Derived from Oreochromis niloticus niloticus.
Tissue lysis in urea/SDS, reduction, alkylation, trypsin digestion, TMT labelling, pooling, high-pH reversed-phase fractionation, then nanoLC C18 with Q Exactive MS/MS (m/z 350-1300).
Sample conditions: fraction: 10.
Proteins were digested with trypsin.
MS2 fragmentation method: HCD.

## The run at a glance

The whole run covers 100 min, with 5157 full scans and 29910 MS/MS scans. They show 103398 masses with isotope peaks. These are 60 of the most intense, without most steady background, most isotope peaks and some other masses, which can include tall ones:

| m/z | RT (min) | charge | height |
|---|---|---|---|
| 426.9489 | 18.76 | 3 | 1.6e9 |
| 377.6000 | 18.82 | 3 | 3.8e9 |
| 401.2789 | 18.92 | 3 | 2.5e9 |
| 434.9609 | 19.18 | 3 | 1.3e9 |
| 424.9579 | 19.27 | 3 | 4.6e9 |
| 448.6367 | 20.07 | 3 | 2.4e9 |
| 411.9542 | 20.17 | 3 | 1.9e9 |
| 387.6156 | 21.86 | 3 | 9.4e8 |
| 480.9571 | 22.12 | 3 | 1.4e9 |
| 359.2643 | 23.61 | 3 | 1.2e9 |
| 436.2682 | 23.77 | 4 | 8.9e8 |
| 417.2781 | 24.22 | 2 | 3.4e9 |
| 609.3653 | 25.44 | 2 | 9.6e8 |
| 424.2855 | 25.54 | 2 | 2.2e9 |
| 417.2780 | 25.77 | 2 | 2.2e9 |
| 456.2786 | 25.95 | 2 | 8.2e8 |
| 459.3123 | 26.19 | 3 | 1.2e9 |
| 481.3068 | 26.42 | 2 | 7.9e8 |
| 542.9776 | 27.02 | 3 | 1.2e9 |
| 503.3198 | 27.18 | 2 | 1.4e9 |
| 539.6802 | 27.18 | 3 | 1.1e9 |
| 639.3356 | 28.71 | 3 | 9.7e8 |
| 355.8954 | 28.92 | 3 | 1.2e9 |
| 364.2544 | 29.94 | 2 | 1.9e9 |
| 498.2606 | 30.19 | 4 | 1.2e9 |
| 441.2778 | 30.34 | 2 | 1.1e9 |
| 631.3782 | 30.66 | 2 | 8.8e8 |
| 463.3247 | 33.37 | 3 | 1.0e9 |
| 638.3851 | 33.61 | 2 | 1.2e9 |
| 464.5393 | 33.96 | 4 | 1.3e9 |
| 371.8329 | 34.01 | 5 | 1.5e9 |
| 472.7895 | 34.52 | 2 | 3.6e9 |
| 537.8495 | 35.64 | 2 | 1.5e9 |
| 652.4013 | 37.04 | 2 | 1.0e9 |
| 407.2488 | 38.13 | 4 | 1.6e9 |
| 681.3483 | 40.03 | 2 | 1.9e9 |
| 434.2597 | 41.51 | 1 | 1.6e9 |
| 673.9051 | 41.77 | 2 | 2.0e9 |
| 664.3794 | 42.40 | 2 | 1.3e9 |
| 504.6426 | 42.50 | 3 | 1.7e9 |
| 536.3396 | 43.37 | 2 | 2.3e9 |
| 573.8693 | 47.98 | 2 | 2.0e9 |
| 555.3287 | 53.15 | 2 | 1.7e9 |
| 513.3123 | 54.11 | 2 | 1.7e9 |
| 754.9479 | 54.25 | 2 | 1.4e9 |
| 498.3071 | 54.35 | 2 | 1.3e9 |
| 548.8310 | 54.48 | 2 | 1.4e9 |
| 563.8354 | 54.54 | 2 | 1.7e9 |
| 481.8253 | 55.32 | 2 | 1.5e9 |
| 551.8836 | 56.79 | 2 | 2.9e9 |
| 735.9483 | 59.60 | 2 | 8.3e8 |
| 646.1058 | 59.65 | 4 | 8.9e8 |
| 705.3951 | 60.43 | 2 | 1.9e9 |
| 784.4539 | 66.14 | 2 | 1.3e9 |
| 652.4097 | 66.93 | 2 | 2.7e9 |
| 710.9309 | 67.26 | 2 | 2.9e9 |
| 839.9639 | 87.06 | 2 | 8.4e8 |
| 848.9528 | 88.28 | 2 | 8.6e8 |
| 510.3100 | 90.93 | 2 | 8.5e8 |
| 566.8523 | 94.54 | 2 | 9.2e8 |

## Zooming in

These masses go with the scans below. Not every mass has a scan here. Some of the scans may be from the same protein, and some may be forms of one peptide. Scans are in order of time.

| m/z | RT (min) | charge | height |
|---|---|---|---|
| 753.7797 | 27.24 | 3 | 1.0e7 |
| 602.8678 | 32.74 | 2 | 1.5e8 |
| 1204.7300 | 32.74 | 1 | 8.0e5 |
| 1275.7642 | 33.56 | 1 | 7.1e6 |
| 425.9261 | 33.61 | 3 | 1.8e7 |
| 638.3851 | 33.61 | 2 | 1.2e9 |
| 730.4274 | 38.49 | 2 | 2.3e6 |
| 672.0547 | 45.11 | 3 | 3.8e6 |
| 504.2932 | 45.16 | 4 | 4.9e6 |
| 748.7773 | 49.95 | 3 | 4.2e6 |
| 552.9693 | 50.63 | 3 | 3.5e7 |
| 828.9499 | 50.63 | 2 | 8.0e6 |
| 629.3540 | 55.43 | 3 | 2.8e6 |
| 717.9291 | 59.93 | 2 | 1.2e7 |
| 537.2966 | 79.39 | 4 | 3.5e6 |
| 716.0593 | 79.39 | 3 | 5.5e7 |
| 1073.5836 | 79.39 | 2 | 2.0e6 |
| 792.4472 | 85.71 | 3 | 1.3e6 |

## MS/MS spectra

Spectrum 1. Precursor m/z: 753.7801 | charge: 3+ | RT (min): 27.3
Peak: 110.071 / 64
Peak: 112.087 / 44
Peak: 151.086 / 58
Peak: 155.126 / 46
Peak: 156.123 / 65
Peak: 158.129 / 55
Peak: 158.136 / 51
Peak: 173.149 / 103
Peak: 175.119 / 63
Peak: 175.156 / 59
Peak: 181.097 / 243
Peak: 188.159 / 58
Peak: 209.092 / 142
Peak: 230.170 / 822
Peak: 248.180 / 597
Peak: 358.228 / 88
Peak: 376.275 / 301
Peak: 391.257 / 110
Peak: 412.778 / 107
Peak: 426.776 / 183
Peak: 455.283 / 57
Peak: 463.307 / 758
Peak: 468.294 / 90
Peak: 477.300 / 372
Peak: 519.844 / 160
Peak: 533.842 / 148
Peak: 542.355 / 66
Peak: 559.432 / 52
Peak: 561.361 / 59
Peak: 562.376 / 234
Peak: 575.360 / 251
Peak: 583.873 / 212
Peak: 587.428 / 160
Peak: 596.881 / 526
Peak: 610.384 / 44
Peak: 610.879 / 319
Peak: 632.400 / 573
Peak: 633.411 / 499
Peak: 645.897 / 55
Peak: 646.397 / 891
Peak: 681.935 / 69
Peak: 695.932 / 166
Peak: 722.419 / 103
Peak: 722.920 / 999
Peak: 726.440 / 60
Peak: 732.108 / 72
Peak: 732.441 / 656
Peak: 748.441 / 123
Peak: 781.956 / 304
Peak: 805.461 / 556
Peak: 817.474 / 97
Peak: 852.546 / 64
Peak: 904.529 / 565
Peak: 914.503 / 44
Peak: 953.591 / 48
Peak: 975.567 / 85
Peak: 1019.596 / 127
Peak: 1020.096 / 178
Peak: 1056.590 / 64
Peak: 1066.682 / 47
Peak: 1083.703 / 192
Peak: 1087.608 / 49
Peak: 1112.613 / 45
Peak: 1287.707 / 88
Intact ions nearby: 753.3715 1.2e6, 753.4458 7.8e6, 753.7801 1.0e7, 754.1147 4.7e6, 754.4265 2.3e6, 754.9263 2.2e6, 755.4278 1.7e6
Proposed peptide: (tmt)-K(tmt)HGATIM(ox)AAVGDAVSK(tmt)
Certainty: 0.90
From: Hemoglobin subunit alpha-B (LOC109201896, A0A669CMU2) (or a close relative)
Fragment matches: imm. H = 110.071, intact tag = 230.170, y1 = 376.275, b3²⁺ = 391.257, b4²⁺ = 426.776, y2 = 463.307, b5-H2O²⁺ = 468.294, b5²⁺ = 477.300, b6²⁺ = 533.842, a1 = 559.432, y3 = 562.376, b1 = 587.428, y4 = 633.411, p-CH4SO³⁺ = 732.441, y5 = 748.441, y6 = 805.461, b4 = 852.546, y7 = 904.529, b5 = 953.591, y8 = 975.567, b6 = 1066.682

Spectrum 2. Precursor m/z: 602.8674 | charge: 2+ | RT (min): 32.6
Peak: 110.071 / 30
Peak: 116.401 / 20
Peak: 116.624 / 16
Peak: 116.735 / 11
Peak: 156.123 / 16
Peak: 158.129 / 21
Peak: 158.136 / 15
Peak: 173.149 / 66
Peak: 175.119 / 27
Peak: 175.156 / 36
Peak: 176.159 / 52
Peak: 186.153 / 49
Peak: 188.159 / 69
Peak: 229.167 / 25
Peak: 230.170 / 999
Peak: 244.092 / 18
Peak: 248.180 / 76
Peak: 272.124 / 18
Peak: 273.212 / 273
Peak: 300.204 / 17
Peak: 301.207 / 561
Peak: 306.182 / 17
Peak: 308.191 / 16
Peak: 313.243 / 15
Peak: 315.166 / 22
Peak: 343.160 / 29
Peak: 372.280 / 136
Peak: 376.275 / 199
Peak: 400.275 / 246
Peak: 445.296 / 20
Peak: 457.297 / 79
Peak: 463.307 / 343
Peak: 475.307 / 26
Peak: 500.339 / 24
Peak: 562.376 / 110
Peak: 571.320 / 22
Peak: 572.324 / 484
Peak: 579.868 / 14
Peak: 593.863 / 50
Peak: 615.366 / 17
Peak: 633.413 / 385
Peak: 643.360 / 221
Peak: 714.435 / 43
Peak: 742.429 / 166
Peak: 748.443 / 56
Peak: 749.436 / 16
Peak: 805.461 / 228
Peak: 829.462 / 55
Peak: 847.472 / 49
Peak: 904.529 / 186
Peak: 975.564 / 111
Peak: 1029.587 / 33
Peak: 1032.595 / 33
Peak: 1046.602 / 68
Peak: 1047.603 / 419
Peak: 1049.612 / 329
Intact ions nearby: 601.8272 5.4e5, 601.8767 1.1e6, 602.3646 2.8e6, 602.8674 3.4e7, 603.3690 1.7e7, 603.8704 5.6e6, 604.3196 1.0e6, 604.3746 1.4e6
Against scan 1, this peptide measures about 1054.60 Da lighter. The peaks in common include that scan's y1, y2, y3, y4, y5, y6 and y7.
Proposed peptide: (tmt)-AVGDAVSK(tmt)
Certainty: 0.99
From: Hemoglobin subunit alpha-B (LOC109201896, A0A669CMU2) (or a close relative)
Fragment matches: intact tag = 230.170, internal GDA = 244.092, internal VGD = 272.124, a1 = 273.212, b1 = 301.207, internal VGDA = 343.160, a2 = 372.280, y1 = 376.275, b2 = 400.275, y2-H2O = 445.296, b3 = 457.297, y2 = 463.307, y3 = 562.376, b4 = 572.324, p-H2O²⁺ = 593.863, a5 = 615.366, y4 = 633.413, b5 = 643.360, a6 = 714.435, b6 = 742.429, y5 = 748.443, y6 = 805.461, b7 = 829.462, y7 = 904.529

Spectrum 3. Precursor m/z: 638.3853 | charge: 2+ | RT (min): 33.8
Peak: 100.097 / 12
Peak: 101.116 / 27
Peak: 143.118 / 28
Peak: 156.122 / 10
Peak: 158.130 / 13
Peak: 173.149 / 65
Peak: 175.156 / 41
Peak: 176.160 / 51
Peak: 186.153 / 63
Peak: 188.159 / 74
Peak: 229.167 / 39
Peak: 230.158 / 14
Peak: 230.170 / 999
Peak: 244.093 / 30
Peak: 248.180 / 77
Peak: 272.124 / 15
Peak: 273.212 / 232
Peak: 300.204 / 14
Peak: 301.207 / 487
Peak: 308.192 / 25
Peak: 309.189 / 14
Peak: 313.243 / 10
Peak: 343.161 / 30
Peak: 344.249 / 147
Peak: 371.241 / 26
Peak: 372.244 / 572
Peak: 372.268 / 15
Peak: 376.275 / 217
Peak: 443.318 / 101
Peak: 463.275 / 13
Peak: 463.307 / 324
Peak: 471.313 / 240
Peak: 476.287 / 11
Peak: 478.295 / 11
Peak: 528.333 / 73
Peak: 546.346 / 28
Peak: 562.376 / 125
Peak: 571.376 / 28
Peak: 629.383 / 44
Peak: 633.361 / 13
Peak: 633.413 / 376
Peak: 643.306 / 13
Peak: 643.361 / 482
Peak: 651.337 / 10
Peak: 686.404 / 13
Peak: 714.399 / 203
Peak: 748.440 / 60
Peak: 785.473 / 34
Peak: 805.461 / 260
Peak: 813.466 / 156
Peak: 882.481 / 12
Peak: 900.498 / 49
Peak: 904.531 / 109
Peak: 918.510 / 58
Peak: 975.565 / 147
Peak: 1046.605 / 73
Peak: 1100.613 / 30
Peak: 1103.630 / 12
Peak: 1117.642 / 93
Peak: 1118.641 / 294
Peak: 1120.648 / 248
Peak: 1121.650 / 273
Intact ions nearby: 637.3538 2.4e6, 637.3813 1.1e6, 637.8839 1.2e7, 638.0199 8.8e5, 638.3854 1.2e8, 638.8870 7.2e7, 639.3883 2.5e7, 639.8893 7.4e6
Compared with scan 2, the neutral mass is about 71.04 Da heavier. Recurring here: that scan's b1, y1, y2, y3, y4, y5, y6 and y7. Moved by the same mass: scan 2's b2 to 471.313 (b3 here), b3 to 528.333 (b4 here), b4 to 643.361 (b5 here), b5 to 714.399 (b6 here), b6 to 813.466 (b7 here).
Proposed peptide: (tmt)-AAVGDAVSK(tmt)
Certainty: 0.99
From: Hemoglobin subunit alpha-B (LOC109201896, A0A669CMU2) (or a close relative)
Fragment matches: intact tag = 230.170, internal GDA = 244.093, internal VGD = 272.124, a1 = 273.212, b1 = 301.207, internal AVGD = 343.161, a2 = 344.249, b2 = 372.244, y1 = 376.275, a3 = 443.318, y2 = 463.307, b3 = 471.313, b4 = 528.333, y3 = 562.376, p-H2O²⁺ = 629.383, y4 = 633.413, b5 = 643.361, a6 = 686.404, b6 = 714.399, y5 = 748.440, a7 = 785.473, y6 = 805.461, b7 = 813.466, b8-H2O = 882.481, b8 = 900.498, y7 = 904.531, y8 = 975.565

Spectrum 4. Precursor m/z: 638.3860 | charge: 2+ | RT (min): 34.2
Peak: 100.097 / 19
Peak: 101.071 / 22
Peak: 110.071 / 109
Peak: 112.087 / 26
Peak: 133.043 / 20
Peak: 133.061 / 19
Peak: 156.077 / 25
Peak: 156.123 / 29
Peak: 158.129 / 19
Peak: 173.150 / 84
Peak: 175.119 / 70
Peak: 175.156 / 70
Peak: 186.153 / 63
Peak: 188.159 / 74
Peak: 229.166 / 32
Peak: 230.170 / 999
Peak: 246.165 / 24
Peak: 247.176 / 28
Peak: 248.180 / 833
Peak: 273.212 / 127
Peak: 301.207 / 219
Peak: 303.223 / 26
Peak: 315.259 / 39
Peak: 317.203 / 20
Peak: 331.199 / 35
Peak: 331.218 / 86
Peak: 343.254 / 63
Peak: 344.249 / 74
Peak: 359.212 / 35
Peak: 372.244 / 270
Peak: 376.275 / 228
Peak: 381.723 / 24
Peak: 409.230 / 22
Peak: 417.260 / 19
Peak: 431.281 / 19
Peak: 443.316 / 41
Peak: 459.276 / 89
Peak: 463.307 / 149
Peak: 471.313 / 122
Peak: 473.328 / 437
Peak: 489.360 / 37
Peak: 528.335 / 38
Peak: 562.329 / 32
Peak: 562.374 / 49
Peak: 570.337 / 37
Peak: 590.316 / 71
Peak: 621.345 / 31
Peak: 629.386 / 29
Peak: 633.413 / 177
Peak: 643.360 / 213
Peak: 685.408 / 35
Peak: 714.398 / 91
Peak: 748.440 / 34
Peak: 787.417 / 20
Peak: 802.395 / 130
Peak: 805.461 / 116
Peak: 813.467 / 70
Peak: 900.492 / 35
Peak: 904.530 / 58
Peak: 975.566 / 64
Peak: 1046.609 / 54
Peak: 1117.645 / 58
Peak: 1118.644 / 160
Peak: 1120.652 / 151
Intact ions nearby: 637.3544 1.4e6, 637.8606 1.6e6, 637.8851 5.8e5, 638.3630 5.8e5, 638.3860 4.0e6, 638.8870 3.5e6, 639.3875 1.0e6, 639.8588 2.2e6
The same precursor as scan 3 and at about the same time. Recurring here: scan 3's y1, y2, y3, y4, y5, y6, y7 and y8.
Proposed peptide: (tmt)-AAVGDAVSK(tmt)
Certainty: 0.99
From: Hemoglobin subunit alpha-B (LOC109201896, A0A669CMU2) (or a close relative)
Fragment matches: intact tag = 230.170, a1 = 273.212, b1 = 301.207, a2 = 344.249, b2 = 372.244, y1 = 376.275, a3 = 443.316, y2 = 463.307, b3 = 471.313, b4 = 528.335, y3 = 562.374, p-H2O²⁺ = 629.386, y4 = 633.413, b5 = 643.360, b6 = 714.398, y5 = 748.440, y6 = 805.461, b7 = 813.467, b8 = 900.492, y7 = 904.530, y8 = 975.566

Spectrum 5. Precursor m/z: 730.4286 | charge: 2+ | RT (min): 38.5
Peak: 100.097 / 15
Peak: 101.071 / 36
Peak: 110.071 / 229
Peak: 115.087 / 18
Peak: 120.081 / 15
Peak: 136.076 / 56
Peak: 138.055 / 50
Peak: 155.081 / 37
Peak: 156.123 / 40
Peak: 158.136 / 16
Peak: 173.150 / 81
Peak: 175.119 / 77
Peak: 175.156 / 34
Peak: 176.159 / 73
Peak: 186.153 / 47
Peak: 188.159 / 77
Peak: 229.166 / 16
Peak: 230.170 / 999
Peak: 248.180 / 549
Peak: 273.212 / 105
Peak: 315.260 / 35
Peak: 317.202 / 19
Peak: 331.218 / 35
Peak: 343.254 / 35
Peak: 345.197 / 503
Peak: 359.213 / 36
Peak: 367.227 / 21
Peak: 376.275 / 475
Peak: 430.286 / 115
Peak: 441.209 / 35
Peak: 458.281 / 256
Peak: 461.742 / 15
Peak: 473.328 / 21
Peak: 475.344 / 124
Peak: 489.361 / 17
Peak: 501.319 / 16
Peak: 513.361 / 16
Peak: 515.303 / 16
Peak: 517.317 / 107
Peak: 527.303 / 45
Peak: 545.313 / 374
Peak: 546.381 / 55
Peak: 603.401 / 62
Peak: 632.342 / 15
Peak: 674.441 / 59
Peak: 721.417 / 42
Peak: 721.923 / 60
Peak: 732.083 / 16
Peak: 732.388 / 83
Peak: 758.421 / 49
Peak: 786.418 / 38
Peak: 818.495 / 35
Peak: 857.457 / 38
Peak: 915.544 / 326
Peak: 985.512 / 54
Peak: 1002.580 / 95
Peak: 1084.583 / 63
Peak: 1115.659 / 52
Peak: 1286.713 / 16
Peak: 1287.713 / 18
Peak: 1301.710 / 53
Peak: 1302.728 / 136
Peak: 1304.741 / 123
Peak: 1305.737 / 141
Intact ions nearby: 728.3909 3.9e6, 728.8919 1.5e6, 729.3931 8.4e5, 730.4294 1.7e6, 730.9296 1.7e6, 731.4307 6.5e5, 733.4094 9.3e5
Proposed peptide: (tmt)-DLSPGSAQVK(tmt)
Certainty: 0.99
From: Hemoglobin subunit alpha-B (LOC109201896, A0A669CMU2) (or a close relative)
Fragment matches: imm. Q = 101.071, internal PG = 155.081, intact tag = 230.170, a1 = 317.202, b1 = 345.197, y1 = 376.275, a2 = 430.286, internal PGSAQ = 441.209, b2 = 458.281, y2 = 475.344, a3 = 517.317, b3-H2O = 527.303, b3 = 545.313, y3 = 603.401, y4 = 674.441, p-H2O²⁺ = 721.417, p-NH3²⁺ = 721.923, a6 = 758.421, b6 = 786.418, y6 = 818.495, b7 = 857.457, y7 = 915.544, b8 = 985.512, y8 = 1002.580, b9 = 1084.583, y9 = 1115.659

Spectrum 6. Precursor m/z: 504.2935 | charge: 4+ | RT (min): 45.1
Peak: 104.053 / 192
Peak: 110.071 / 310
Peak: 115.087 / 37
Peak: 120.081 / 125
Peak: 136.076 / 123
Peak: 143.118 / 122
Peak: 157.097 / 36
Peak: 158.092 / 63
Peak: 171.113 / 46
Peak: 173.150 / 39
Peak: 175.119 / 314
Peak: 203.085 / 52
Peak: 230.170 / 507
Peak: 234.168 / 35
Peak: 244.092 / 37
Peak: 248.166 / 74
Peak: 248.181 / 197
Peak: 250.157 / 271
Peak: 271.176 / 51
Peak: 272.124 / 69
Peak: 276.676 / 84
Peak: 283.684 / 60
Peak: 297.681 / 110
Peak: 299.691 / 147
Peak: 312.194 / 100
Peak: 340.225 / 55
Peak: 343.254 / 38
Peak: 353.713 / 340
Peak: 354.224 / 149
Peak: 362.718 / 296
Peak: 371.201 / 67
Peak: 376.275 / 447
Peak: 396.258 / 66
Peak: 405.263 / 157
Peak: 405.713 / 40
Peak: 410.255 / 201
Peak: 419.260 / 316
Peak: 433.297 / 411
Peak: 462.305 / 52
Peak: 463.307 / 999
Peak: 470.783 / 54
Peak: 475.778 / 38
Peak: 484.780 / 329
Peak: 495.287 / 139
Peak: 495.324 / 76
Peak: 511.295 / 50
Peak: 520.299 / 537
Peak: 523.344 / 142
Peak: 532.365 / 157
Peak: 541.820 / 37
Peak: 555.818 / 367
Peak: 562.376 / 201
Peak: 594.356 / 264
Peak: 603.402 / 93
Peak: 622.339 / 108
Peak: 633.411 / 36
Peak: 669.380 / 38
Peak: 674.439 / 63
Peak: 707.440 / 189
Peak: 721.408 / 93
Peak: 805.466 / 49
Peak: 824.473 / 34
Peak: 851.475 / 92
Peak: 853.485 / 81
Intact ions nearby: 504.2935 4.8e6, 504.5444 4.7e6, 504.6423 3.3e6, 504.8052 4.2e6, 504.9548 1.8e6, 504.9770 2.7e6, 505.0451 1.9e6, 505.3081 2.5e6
Relative to scan 1, the neutral mass is about 245.17 Da lighter. Recurring here: scan 1's y1, y2, y3, y4 and y6.
Proposed peptide: (tmt)-KHGATIMAAVGDAVSK(tmt)
Certainty: 0.95
Could also be: K(tmt)HGATIMAAVGDAVSK(tmt) - 0.05
Localization is not certain.
From: Hemoglobin subunit alpha-B (LOC109201896, A0A669CMU2) (or a close relative)
Fragment matches for the leading candidate: imm. M = 104.053, imm. H = 110.071, internal AV-CO = 143.118, internal VG = 157.097, internal AV = 171.113, internal MA = 203.085, intact tag = 230.170, internal GDA = 244.092, b2²⁺ = 248.166, internal VGD = 272.124, b3²⁺ = 276.676, b4²⁺ = 312.194, b5-H2O²⁺ = 353.713, b5²⁺ = 362.718, y1 = 376.275, b6-H2O²⁺ = 410.255, b6²⁺ = 419.260, y2 = 463.307, b7-H2O²⁺ = 475.778, b7²⁺ = 484.780, b2 = 495.324, b8-H2O²⁺ = 511.295, b8²⁺ = 520.299, b9²⁺ = 555.818, y3 = 562.376, y4 = 633.411, y6 = 805.466

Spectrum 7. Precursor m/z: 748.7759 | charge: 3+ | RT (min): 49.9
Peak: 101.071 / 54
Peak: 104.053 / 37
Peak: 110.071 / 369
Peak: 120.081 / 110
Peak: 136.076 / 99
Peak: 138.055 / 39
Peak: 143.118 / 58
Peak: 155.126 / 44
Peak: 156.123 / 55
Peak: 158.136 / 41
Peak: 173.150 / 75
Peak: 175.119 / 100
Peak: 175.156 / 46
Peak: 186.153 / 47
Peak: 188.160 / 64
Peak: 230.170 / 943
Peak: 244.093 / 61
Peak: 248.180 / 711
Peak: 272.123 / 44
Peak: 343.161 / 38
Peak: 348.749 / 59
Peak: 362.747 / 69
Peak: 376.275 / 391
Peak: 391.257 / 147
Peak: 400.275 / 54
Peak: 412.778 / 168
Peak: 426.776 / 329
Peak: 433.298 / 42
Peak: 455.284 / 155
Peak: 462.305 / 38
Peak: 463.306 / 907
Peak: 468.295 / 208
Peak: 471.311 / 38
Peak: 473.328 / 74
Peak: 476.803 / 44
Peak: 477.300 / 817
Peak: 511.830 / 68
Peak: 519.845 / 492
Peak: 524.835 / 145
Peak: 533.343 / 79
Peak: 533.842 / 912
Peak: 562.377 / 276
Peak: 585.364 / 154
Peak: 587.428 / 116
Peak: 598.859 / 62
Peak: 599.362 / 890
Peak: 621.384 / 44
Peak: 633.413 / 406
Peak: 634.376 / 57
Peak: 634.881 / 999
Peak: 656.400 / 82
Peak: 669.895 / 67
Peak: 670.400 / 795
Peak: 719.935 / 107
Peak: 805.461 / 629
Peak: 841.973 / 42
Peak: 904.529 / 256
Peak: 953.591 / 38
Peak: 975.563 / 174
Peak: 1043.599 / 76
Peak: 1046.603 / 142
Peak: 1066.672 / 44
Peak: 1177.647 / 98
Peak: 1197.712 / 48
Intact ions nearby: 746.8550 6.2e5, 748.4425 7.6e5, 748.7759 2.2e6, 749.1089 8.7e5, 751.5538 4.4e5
Proposed peptide: (tmt)-K(tmt)HGATIMAAVGDAVSK(tmt) picked at isotope +1
Certainty: 0.99
From: Hemoglobin subunit alpha-B (LOC109201896, A0A669CMU2) (or a close relative)
Fragment matches: imm. M = 104.053, imm. H = 110.071, intact tag = 230.170, internal GDA = 244.093, internal VGD = 272.123, internal AVGD = 343.161, b2²⁺ = 362.747, y1 = 376.275, b3²⁺ = 391.257, b4²⁺ = 426.776, y2 = 463.306, b5-H2O²⁺ = 468.295, b5²⁺ = 477.300, b6-H2O²⁺ = 524.835, b6²⁺ = 533.842, y3 = 562.377, b1 = 587.428, b7²⁺ = 599.362, y4 = 633.413, b8²⁺ = 634.881, b9²⁺ = 670.400, b10²⁺ = 719.935, y6 = 805.461, y7 = 904.529, b5 = 953.591, y8 = 975.563, y9 = 1046.603, b6 = 1066.672, y10 = 1177.647, b7 = 1197.712

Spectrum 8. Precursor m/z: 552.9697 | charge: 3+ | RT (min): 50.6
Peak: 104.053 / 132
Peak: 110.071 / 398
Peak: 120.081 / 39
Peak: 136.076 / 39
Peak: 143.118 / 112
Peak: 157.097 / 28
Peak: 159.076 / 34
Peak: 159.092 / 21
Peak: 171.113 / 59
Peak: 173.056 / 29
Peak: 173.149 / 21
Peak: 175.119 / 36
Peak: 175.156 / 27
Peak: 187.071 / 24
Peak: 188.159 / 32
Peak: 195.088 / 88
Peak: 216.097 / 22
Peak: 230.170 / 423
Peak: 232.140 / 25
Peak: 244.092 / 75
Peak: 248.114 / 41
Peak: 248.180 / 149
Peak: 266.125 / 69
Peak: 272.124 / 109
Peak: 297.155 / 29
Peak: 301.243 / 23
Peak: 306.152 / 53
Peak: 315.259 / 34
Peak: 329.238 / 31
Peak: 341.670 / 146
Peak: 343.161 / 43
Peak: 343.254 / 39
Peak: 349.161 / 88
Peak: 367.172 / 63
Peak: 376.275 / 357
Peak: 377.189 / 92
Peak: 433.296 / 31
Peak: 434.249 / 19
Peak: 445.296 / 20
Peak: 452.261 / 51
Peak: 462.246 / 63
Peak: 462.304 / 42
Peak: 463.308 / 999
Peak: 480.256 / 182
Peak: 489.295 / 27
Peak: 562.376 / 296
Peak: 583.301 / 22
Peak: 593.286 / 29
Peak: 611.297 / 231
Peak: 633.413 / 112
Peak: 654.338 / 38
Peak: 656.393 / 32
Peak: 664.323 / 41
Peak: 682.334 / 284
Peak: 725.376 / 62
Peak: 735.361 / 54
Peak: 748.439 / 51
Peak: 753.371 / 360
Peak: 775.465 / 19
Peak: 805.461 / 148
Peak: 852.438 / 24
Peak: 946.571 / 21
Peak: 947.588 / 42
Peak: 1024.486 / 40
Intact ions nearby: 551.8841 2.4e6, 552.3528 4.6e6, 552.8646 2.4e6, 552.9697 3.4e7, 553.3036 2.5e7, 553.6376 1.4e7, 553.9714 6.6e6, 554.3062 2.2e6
Relative to scan 6, the neutral mass is about 357.26 Da lighter. The peaks in common include that scan's y1, y2, y3, y4 and y6. Shifted by that mass, divided by the ion's charge: that scan's b7²⁺ to 306.152 (b6²⁺ here), b8²⁺ to 341.670 (b7²⁺ here), b9²⁺ to 377.189 (b8²⁺ here).
Proposed peptide: HGATIMAAVGDAVSK(tmt)
Certainty: 0.99
From: Hemoglobin subunit alpha-B (LOC109201896, A0A669CMU2) (or a close relative)
Fragment matches: imm. M = 104.053, imm. H = 110.071, internal AV-CO = 143.118, internal VG = 157.097, internal DA-CO = 159.076, internal AV = 171.113, internal GD = 173.056, internal DA = 187.071, b2 = 195.088, intact tag = 230.170, internal GDA = 244.092, b3-H2O = 248.114, b3 = 266.125, internal VGD = 272.124, b6²⁺ = 306.152, b7²⁺ = 341.670, internal AVGD = 343.161, b4-H2O = 349.161, b4 = 367.172, y1 = 376.275, b8²⁺ = 377.189, y2-H2O = 445.296, a5 = 452.261, b5-H2O = 462.246, y2 = 463.308, b5 = 480.256, y3 = 562.376, a6 = 583.301, b6-H2O = 593.286, b6 = 611.297, y4 = 633.413, a7 = 654.338, b7-H2O = 664.323, b7 = 682.334, a8 = 725.376, b8-H2O = 735.361, y5 = 748.439, b8 = 753.371, y6 = 805.461, b9 = 852.438, b11 = 1024.486

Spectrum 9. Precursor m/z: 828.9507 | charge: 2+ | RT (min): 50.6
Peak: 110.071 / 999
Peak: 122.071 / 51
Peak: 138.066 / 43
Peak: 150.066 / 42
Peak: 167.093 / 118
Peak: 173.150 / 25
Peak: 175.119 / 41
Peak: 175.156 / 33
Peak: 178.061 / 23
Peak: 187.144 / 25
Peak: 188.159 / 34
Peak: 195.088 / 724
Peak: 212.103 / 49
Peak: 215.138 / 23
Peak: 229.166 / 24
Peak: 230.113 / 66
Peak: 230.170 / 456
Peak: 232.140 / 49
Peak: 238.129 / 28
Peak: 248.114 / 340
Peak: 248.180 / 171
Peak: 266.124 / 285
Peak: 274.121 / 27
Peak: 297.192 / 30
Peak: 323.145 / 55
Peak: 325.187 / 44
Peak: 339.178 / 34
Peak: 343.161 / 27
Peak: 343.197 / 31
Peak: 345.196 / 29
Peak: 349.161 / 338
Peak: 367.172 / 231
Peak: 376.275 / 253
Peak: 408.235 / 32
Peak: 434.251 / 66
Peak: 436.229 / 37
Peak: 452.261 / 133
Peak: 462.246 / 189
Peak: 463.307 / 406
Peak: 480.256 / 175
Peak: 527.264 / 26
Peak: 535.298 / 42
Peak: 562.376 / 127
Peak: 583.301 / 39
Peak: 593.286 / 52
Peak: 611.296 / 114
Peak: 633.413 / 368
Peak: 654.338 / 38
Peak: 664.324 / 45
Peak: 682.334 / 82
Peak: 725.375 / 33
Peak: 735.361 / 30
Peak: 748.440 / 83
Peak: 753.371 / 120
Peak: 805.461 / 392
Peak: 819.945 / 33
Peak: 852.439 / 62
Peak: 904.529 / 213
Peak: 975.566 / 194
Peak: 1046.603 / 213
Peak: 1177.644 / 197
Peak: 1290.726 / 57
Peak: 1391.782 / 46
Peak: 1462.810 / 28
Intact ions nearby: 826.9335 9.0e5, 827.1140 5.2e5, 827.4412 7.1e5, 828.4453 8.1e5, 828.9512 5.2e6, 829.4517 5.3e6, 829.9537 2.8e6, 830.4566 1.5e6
Same neutral mass as scan 8, in a different charge state and at about the same time. The peaks in common include scan 8's b8, b9, y1, y2, y3, y4, y5 and y6.
Proposed peptide: HGATIMAAVGDAVSK(tmt)
Certainty: 0.99
From: Hemoglobin subunit alpha-B (LOC109201896, A0A669CMU2) (or a close relative)
Fragment matches: imm. H = 110.071, a2 = 167.093, internal TI-CO = 187.144, b2 = 195.088, internal GAT-H2O = 212.103, internal TI = 215.138, internal GAT = 230.113, intact tag = 230.170, a3 = 238.129, b3-H2O = 248.114, b3 = 266.124, internal MAA = 274.121, a4 = 339.178, internal AVGD = 343.161, internal GATI = 343.197, b4-H2O = 349.161, b4 = 367.172, y1 = 376.275, a5 = 452.261, b5-H2O = 462.246, y2 = 463.307, b5 = 480.256, y3 = 562.376, a6 = 583.301, b6-H2O = 593.286, b6 = 611.296, y4 = 633.413, a7 = 654.338, b7-H2O = 664.324, b7 = 682.334, a8 = 725.375, b8-H2O = 735.361, y5 = 748.440, b8 = 753.371, y6 = 805.461, p-H2O²⁺ = 819.945, b9 = 852.439, y7 = 904.529, y8 = 975.566, y9 = 1046.603, y10 = 1177.644, y11 = 1290.726, y12 = 1391.782, y13 = 1462.810

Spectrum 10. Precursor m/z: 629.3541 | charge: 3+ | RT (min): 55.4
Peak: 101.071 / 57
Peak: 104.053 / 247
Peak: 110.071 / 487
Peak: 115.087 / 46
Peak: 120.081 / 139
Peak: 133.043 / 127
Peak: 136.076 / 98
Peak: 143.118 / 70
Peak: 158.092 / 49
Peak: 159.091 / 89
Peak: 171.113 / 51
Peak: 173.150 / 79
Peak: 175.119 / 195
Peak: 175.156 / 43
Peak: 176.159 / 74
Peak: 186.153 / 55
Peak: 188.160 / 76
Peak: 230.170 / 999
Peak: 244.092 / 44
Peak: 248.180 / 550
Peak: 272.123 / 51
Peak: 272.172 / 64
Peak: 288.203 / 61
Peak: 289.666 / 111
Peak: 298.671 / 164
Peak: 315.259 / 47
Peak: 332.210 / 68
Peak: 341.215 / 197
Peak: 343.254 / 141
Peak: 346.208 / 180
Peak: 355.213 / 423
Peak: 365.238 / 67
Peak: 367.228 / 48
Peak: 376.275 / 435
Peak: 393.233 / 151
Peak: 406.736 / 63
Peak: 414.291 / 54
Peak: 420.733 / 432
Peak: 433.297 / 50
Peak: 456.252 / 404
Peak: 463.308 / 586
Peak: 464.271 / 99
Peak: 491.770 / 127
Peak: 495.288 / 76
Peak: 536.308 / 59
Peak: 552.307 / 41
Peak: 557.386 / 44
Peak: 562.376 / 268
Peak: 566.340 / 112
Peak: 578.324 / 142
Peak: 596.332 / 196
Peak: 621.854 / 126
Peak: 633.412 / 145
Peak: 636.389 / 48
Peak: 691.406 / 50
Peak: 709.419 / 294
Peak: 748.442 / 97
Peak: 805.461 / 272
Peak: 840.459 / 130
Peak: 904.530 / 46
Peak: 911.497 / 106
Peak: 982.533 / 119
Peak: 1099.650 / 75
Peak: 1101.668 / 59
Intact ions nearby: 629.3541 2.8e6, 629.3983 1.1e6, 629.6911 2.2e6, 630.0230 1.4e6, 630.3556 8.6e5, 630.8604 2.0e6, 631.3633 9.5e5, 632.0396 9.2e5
Relative to scan 8, the neutral mass is about 229.15 Da heavier. The peaks in common include that scan's y1, y2, y3, y4, y5 and y6. Moved by the same mass, divided by the ion's charge: scan 8's b3 to 495.288, b4 to 596.332, b5 to 709.419, b6 to 840.459, b6²⁺ to 420.733.
Proposed peptide: (tmt)-HGATIMAAVGDAVSK(tmt)
Certainty: 0.99
From: Hemoglobin subunit alpha-B (LOC109201896, A0A669CMU2) (or a close relative)
Fragment matches: imm. M = 104.053, imm. H = 110.071, internal AV-CO = 143.118, internal AV = 171.113, intact tag = 230.170, internal GDA = 244.092, internal VGD = 272.123, b4-H2O²⁺ = 289.666, b4²⁺ = 298.671, b5-H2O²⁺ = 346.208, b5²⁺ = 355.213, b1 = 367.228, y1 = 376.275, b6²⁺ = 420.733, b7²⁺ = 456.252, y2 = 463.308, b8²⁺ = 491.770, b3 = 495.288, y3 = 562.376, b4-H2O = 578.324, b4 = 596.332, y4 = 633.412, b5-H2O = 691.406, b5 = 709.419, y5 = 748.442, y6 = 805.461, b6 = 840.459, y7 = 904.530, b7 = 911.497, b8 = 982.533

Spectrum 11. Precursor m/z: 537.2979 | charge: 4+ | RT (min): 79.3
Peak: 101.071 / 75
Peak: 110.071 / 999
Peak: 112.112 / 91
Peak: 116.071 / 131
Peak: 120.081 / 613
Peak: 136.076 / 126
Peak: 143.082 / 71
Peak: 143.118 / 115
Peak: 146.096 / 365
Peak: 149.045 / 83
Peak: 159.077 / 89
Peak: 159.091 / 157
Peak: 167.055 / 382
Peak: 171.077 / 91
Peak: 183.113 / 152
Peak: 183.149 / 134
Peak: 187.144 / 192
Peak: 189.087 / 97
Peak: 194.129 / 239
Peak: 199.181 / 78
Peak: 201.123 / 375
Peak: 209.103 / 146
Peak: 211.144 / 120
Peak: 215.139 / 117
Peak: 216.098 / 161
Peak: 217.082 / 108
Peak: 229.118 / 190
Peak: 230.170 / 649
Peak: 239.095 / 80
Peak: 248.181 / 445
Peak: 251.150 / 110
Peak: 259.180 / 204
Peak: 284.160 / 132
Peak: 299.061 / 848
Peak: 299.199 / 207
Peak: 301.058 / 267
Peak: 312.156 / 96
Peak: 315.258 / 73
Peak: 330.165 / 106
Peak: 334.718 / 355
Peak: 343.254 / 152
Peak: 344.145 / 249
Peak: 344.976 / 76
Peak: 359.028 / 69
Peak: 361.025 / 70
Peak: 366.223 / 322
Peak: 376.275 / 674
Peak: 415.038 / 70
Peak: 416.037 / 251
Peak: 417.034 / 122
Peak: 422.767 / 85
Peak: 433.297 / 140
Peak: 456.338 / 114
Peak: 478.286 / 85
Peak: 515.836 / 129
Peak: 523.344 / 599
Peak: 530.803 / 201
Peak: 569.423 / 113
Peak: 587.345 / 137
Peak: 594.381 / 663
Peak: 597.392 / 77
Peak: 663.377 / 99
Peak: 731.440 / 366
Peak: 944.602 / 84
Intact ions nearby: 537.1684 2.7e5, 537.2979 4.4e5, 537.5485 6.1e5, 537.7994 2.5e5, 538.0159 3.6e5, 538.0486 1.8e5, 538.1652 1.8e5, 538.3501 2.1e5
Proposed peptide: IDDLTGGLSTLSELHAFK(tmt)
Certainty: 0.99
From: Hemoglobin subunit alpha-B (LOC109201896, A0A669CMU2) (or a close relative)
Fragment matches: imm. H = 110.071, imm. F = 120.081, a2 = 201.123, internal TGG = 216.098, b2 = 229.118, intact tag = 230.170, internal DLT-H2O = 312.156, internal DLT = 330.165, b3 = 344.145, y4²⁺ = 366.223, y1 = 376.275, y5²⁺ = 422.767, y6-H2O²⁺ = 478.286, y2 = 523.344, y7²⁺ = 530.803, y8²⁺ = 587.345, y3 = 594.381, y4 = 731.440

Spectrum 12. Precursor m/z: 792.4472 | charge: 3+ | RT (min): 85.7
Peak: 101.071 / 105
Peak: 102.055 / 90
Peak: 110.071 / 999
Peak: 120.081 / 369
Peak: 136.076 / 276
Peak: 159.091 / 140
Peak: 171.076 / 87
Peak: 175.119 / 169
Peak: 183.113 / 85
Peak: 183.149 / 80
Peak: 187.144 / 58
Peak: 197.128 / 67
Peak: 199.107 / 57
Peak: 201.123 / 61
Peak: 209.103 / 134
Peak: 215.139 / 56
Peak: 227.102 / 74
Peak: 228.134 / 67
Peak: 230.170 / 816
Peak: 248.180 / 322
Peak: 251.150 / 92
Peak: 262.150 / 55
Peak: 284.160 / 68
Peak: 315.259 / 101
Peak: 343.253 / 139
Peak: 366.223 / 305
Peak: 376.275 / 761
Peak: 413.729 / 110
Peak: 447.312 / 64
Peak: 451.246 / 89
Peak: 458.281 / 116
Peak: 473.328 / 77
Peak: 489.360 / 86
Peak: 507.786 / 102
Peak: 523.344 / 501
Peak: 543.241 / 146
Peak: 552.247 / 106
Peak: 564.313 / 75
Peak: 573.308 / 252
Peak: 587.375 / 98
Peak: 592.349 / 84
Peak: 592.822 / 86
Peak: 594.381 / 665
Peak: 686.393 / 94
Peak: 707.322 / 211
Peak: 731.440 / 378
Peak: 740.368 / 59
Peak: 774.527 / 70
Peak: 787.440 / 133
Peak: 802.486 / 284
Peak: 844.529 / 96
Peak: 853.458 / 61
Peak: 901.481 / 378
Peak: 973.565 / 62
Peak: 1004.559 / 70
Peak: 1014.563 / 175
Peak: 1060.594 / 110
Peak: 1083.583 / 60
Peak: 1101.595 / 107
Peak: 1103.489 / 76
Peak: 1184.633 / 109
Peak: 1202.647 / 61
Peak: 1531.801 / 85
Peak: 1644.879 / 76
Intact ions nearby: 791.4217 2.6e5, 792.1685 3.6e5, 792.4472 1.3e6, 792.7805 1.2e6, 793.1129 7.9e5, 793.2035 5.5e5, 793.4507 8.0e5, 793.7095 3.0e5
Relative to scan 11, the neutral mass is about 229.16 Da heavier. Shared peaks include scan 11's y1, y2, y3, y4 and y4²⁺. Shifted by that mass: that scan's b2 to 458.281, b3 to 573.308.
Proposed peptide: (tmt)-IDDLTGGLSTLSELHAFK(tmt)
Certainty: 0.99
From: Hemoglobin subunit alpha-B (LOC109201896, A0A669CMU2) (or a close relative)
Fragment matches: imm. E = 102.055, imm. H = 110.071, imm. F = 120.081, internal LS-H2O = 183.113, internal LT-CO = 187.144, internal LT-H2O = 197.128, internal LS = 201.123, internal HA = 209.103, internal LT = 215.139, internal GGL = 228.134, intact tag = 230.170, internal LH = 251.150, a1 = 315.259, b1 = 343.253, y4²⁺ = 366.223, y1 = 376.275, b2 = 458.281, y2 = 523.344, b3 = 573.308, y3 = 594.381, b4 = 686.393, y4 = 731.440, b5 = 787.440, y5 = 844.529, b7 = 901.481, y6 = 973.565, b8 = 1014.563, y7 = 1060.594, b9-H2O = 1083.583, b9 = 1101.595, b10-H2O = 1184.633, b10 = 1202.647, b13 = 1531.801, b14 = 1644.879

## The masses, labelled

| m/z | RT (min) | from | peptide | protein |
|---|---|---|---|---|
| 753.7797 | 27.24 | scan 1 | (tmt)-K(tmt)HGATIM(ox)AAVGDAVSK(tmt) | Hemoglobin subunit alpha-B (A0A669CMU2) (or a close relative) |
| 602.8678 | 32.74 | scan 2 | (tmt)-AVGDAVSK(tmt) | Hemoglobin subunit alpha-B (A0A669CMU2) (or a close relative) |
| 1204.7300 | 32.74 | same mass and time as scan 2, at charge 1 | (tmt)-AVGDAVSK(tmt) | Hemoglobin subunit alpha-B (A0A669CMU2) (or a close relative) |
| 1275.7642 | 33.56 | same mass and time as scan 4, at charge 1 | (tmt)-AAVGDAVSK(tmt) | Hemoglobin subunit alpha-B (A0A669CMU2) (or a close relative) |
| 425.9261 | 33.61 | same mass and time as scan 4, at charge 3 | (tmt)-AAVGDAVSK(tmt) | Hemoglobin subunit alpha-B (A0A669CMU2) (or a close relative) |
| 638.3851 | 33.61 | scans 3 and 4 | (tmt)-AAVGDAVSK(tmt) | Hemoglobin subunit alpha-B (A0A669CMU2) (or a close relative) |
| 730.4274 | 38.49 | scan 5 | (tmt)-DLSPGSAQVK(tmt) | Hemoglobin subunit alpha-B (A0A669CMU2) (or a close relative) |
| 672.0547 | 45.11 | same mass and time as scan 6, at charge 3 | (tmt)-KHGATIMAAVGDAVSK(tmt) (site uncertain) | Hemoglobin subunit alpha-B (A0A669CMU2) (or a close relative) |
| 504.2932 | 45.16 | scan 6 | (tmt)-KHGATIMAAVGDAVSK(tmt) (site uncertain) | Hemoglobin subunit alpha-B (A0A669CMU2) (or a close relative) |
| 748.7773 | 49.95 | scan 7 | (tmt)-K(tmt)HGATIMAAVGDAVSK(tmt) picked at isotope +1 | Hemoglobin subunit alpha-B (A0A669CMU2) (or a close relative) |
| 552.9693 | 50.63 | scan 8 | HGATIMAAVGDAVSK(tmt) | Hemoglobin subunit alpha-B (A0A669CMU2) (or a close relative) |
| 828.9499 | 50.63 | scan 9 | HGATIMAAVGDAVSK(tmt) | Hemoglobin subunit alpha-B (A0A669CMU2) (or a close relative) |
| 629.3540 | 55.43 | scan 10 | (tmt)-HGATIMAAVGDAVSK(tmt) | Hemoglobin subunit alpha-B (A0A669CMU2) (or a close relative) |
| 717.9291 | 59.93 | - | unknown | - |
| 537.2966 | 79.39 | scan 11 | IDDLTGGLSTLSELHAFK(tmt) | Hemoglobin subunit alpha-B (A0A669CMU2) (or a close relative) |
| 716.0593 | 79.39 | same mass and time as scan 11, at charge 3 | IDDLTGGLSTLSELHAFK(tmt) | Hemoglobin subunit alpha-B (A0A669CMU2) (or a close relative) |
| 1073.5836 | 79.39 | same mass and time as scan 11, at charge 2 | IDDLTGGLSTLSELHAFK(tmt) | Hemoglobin subunit alpha-B (A0A669CMU2) (or a close relative) |
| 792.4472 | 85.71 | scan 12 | (tmt)-IDDLTGGLSTLSELHAFK(tmt) | Hemoglobin subunit alpha-B (A0A669CMU2) (or a close relative) |

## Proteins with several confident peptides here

- Scans 1, 2, 3, 4, 5, 6, 7, 8, 9, 10, 11 and 12: 6 peptides of Hemoglobin subunit alpha-B (LOC109201896, A0A669CMU2). These scans cover residues 83-126 of its 269 residues.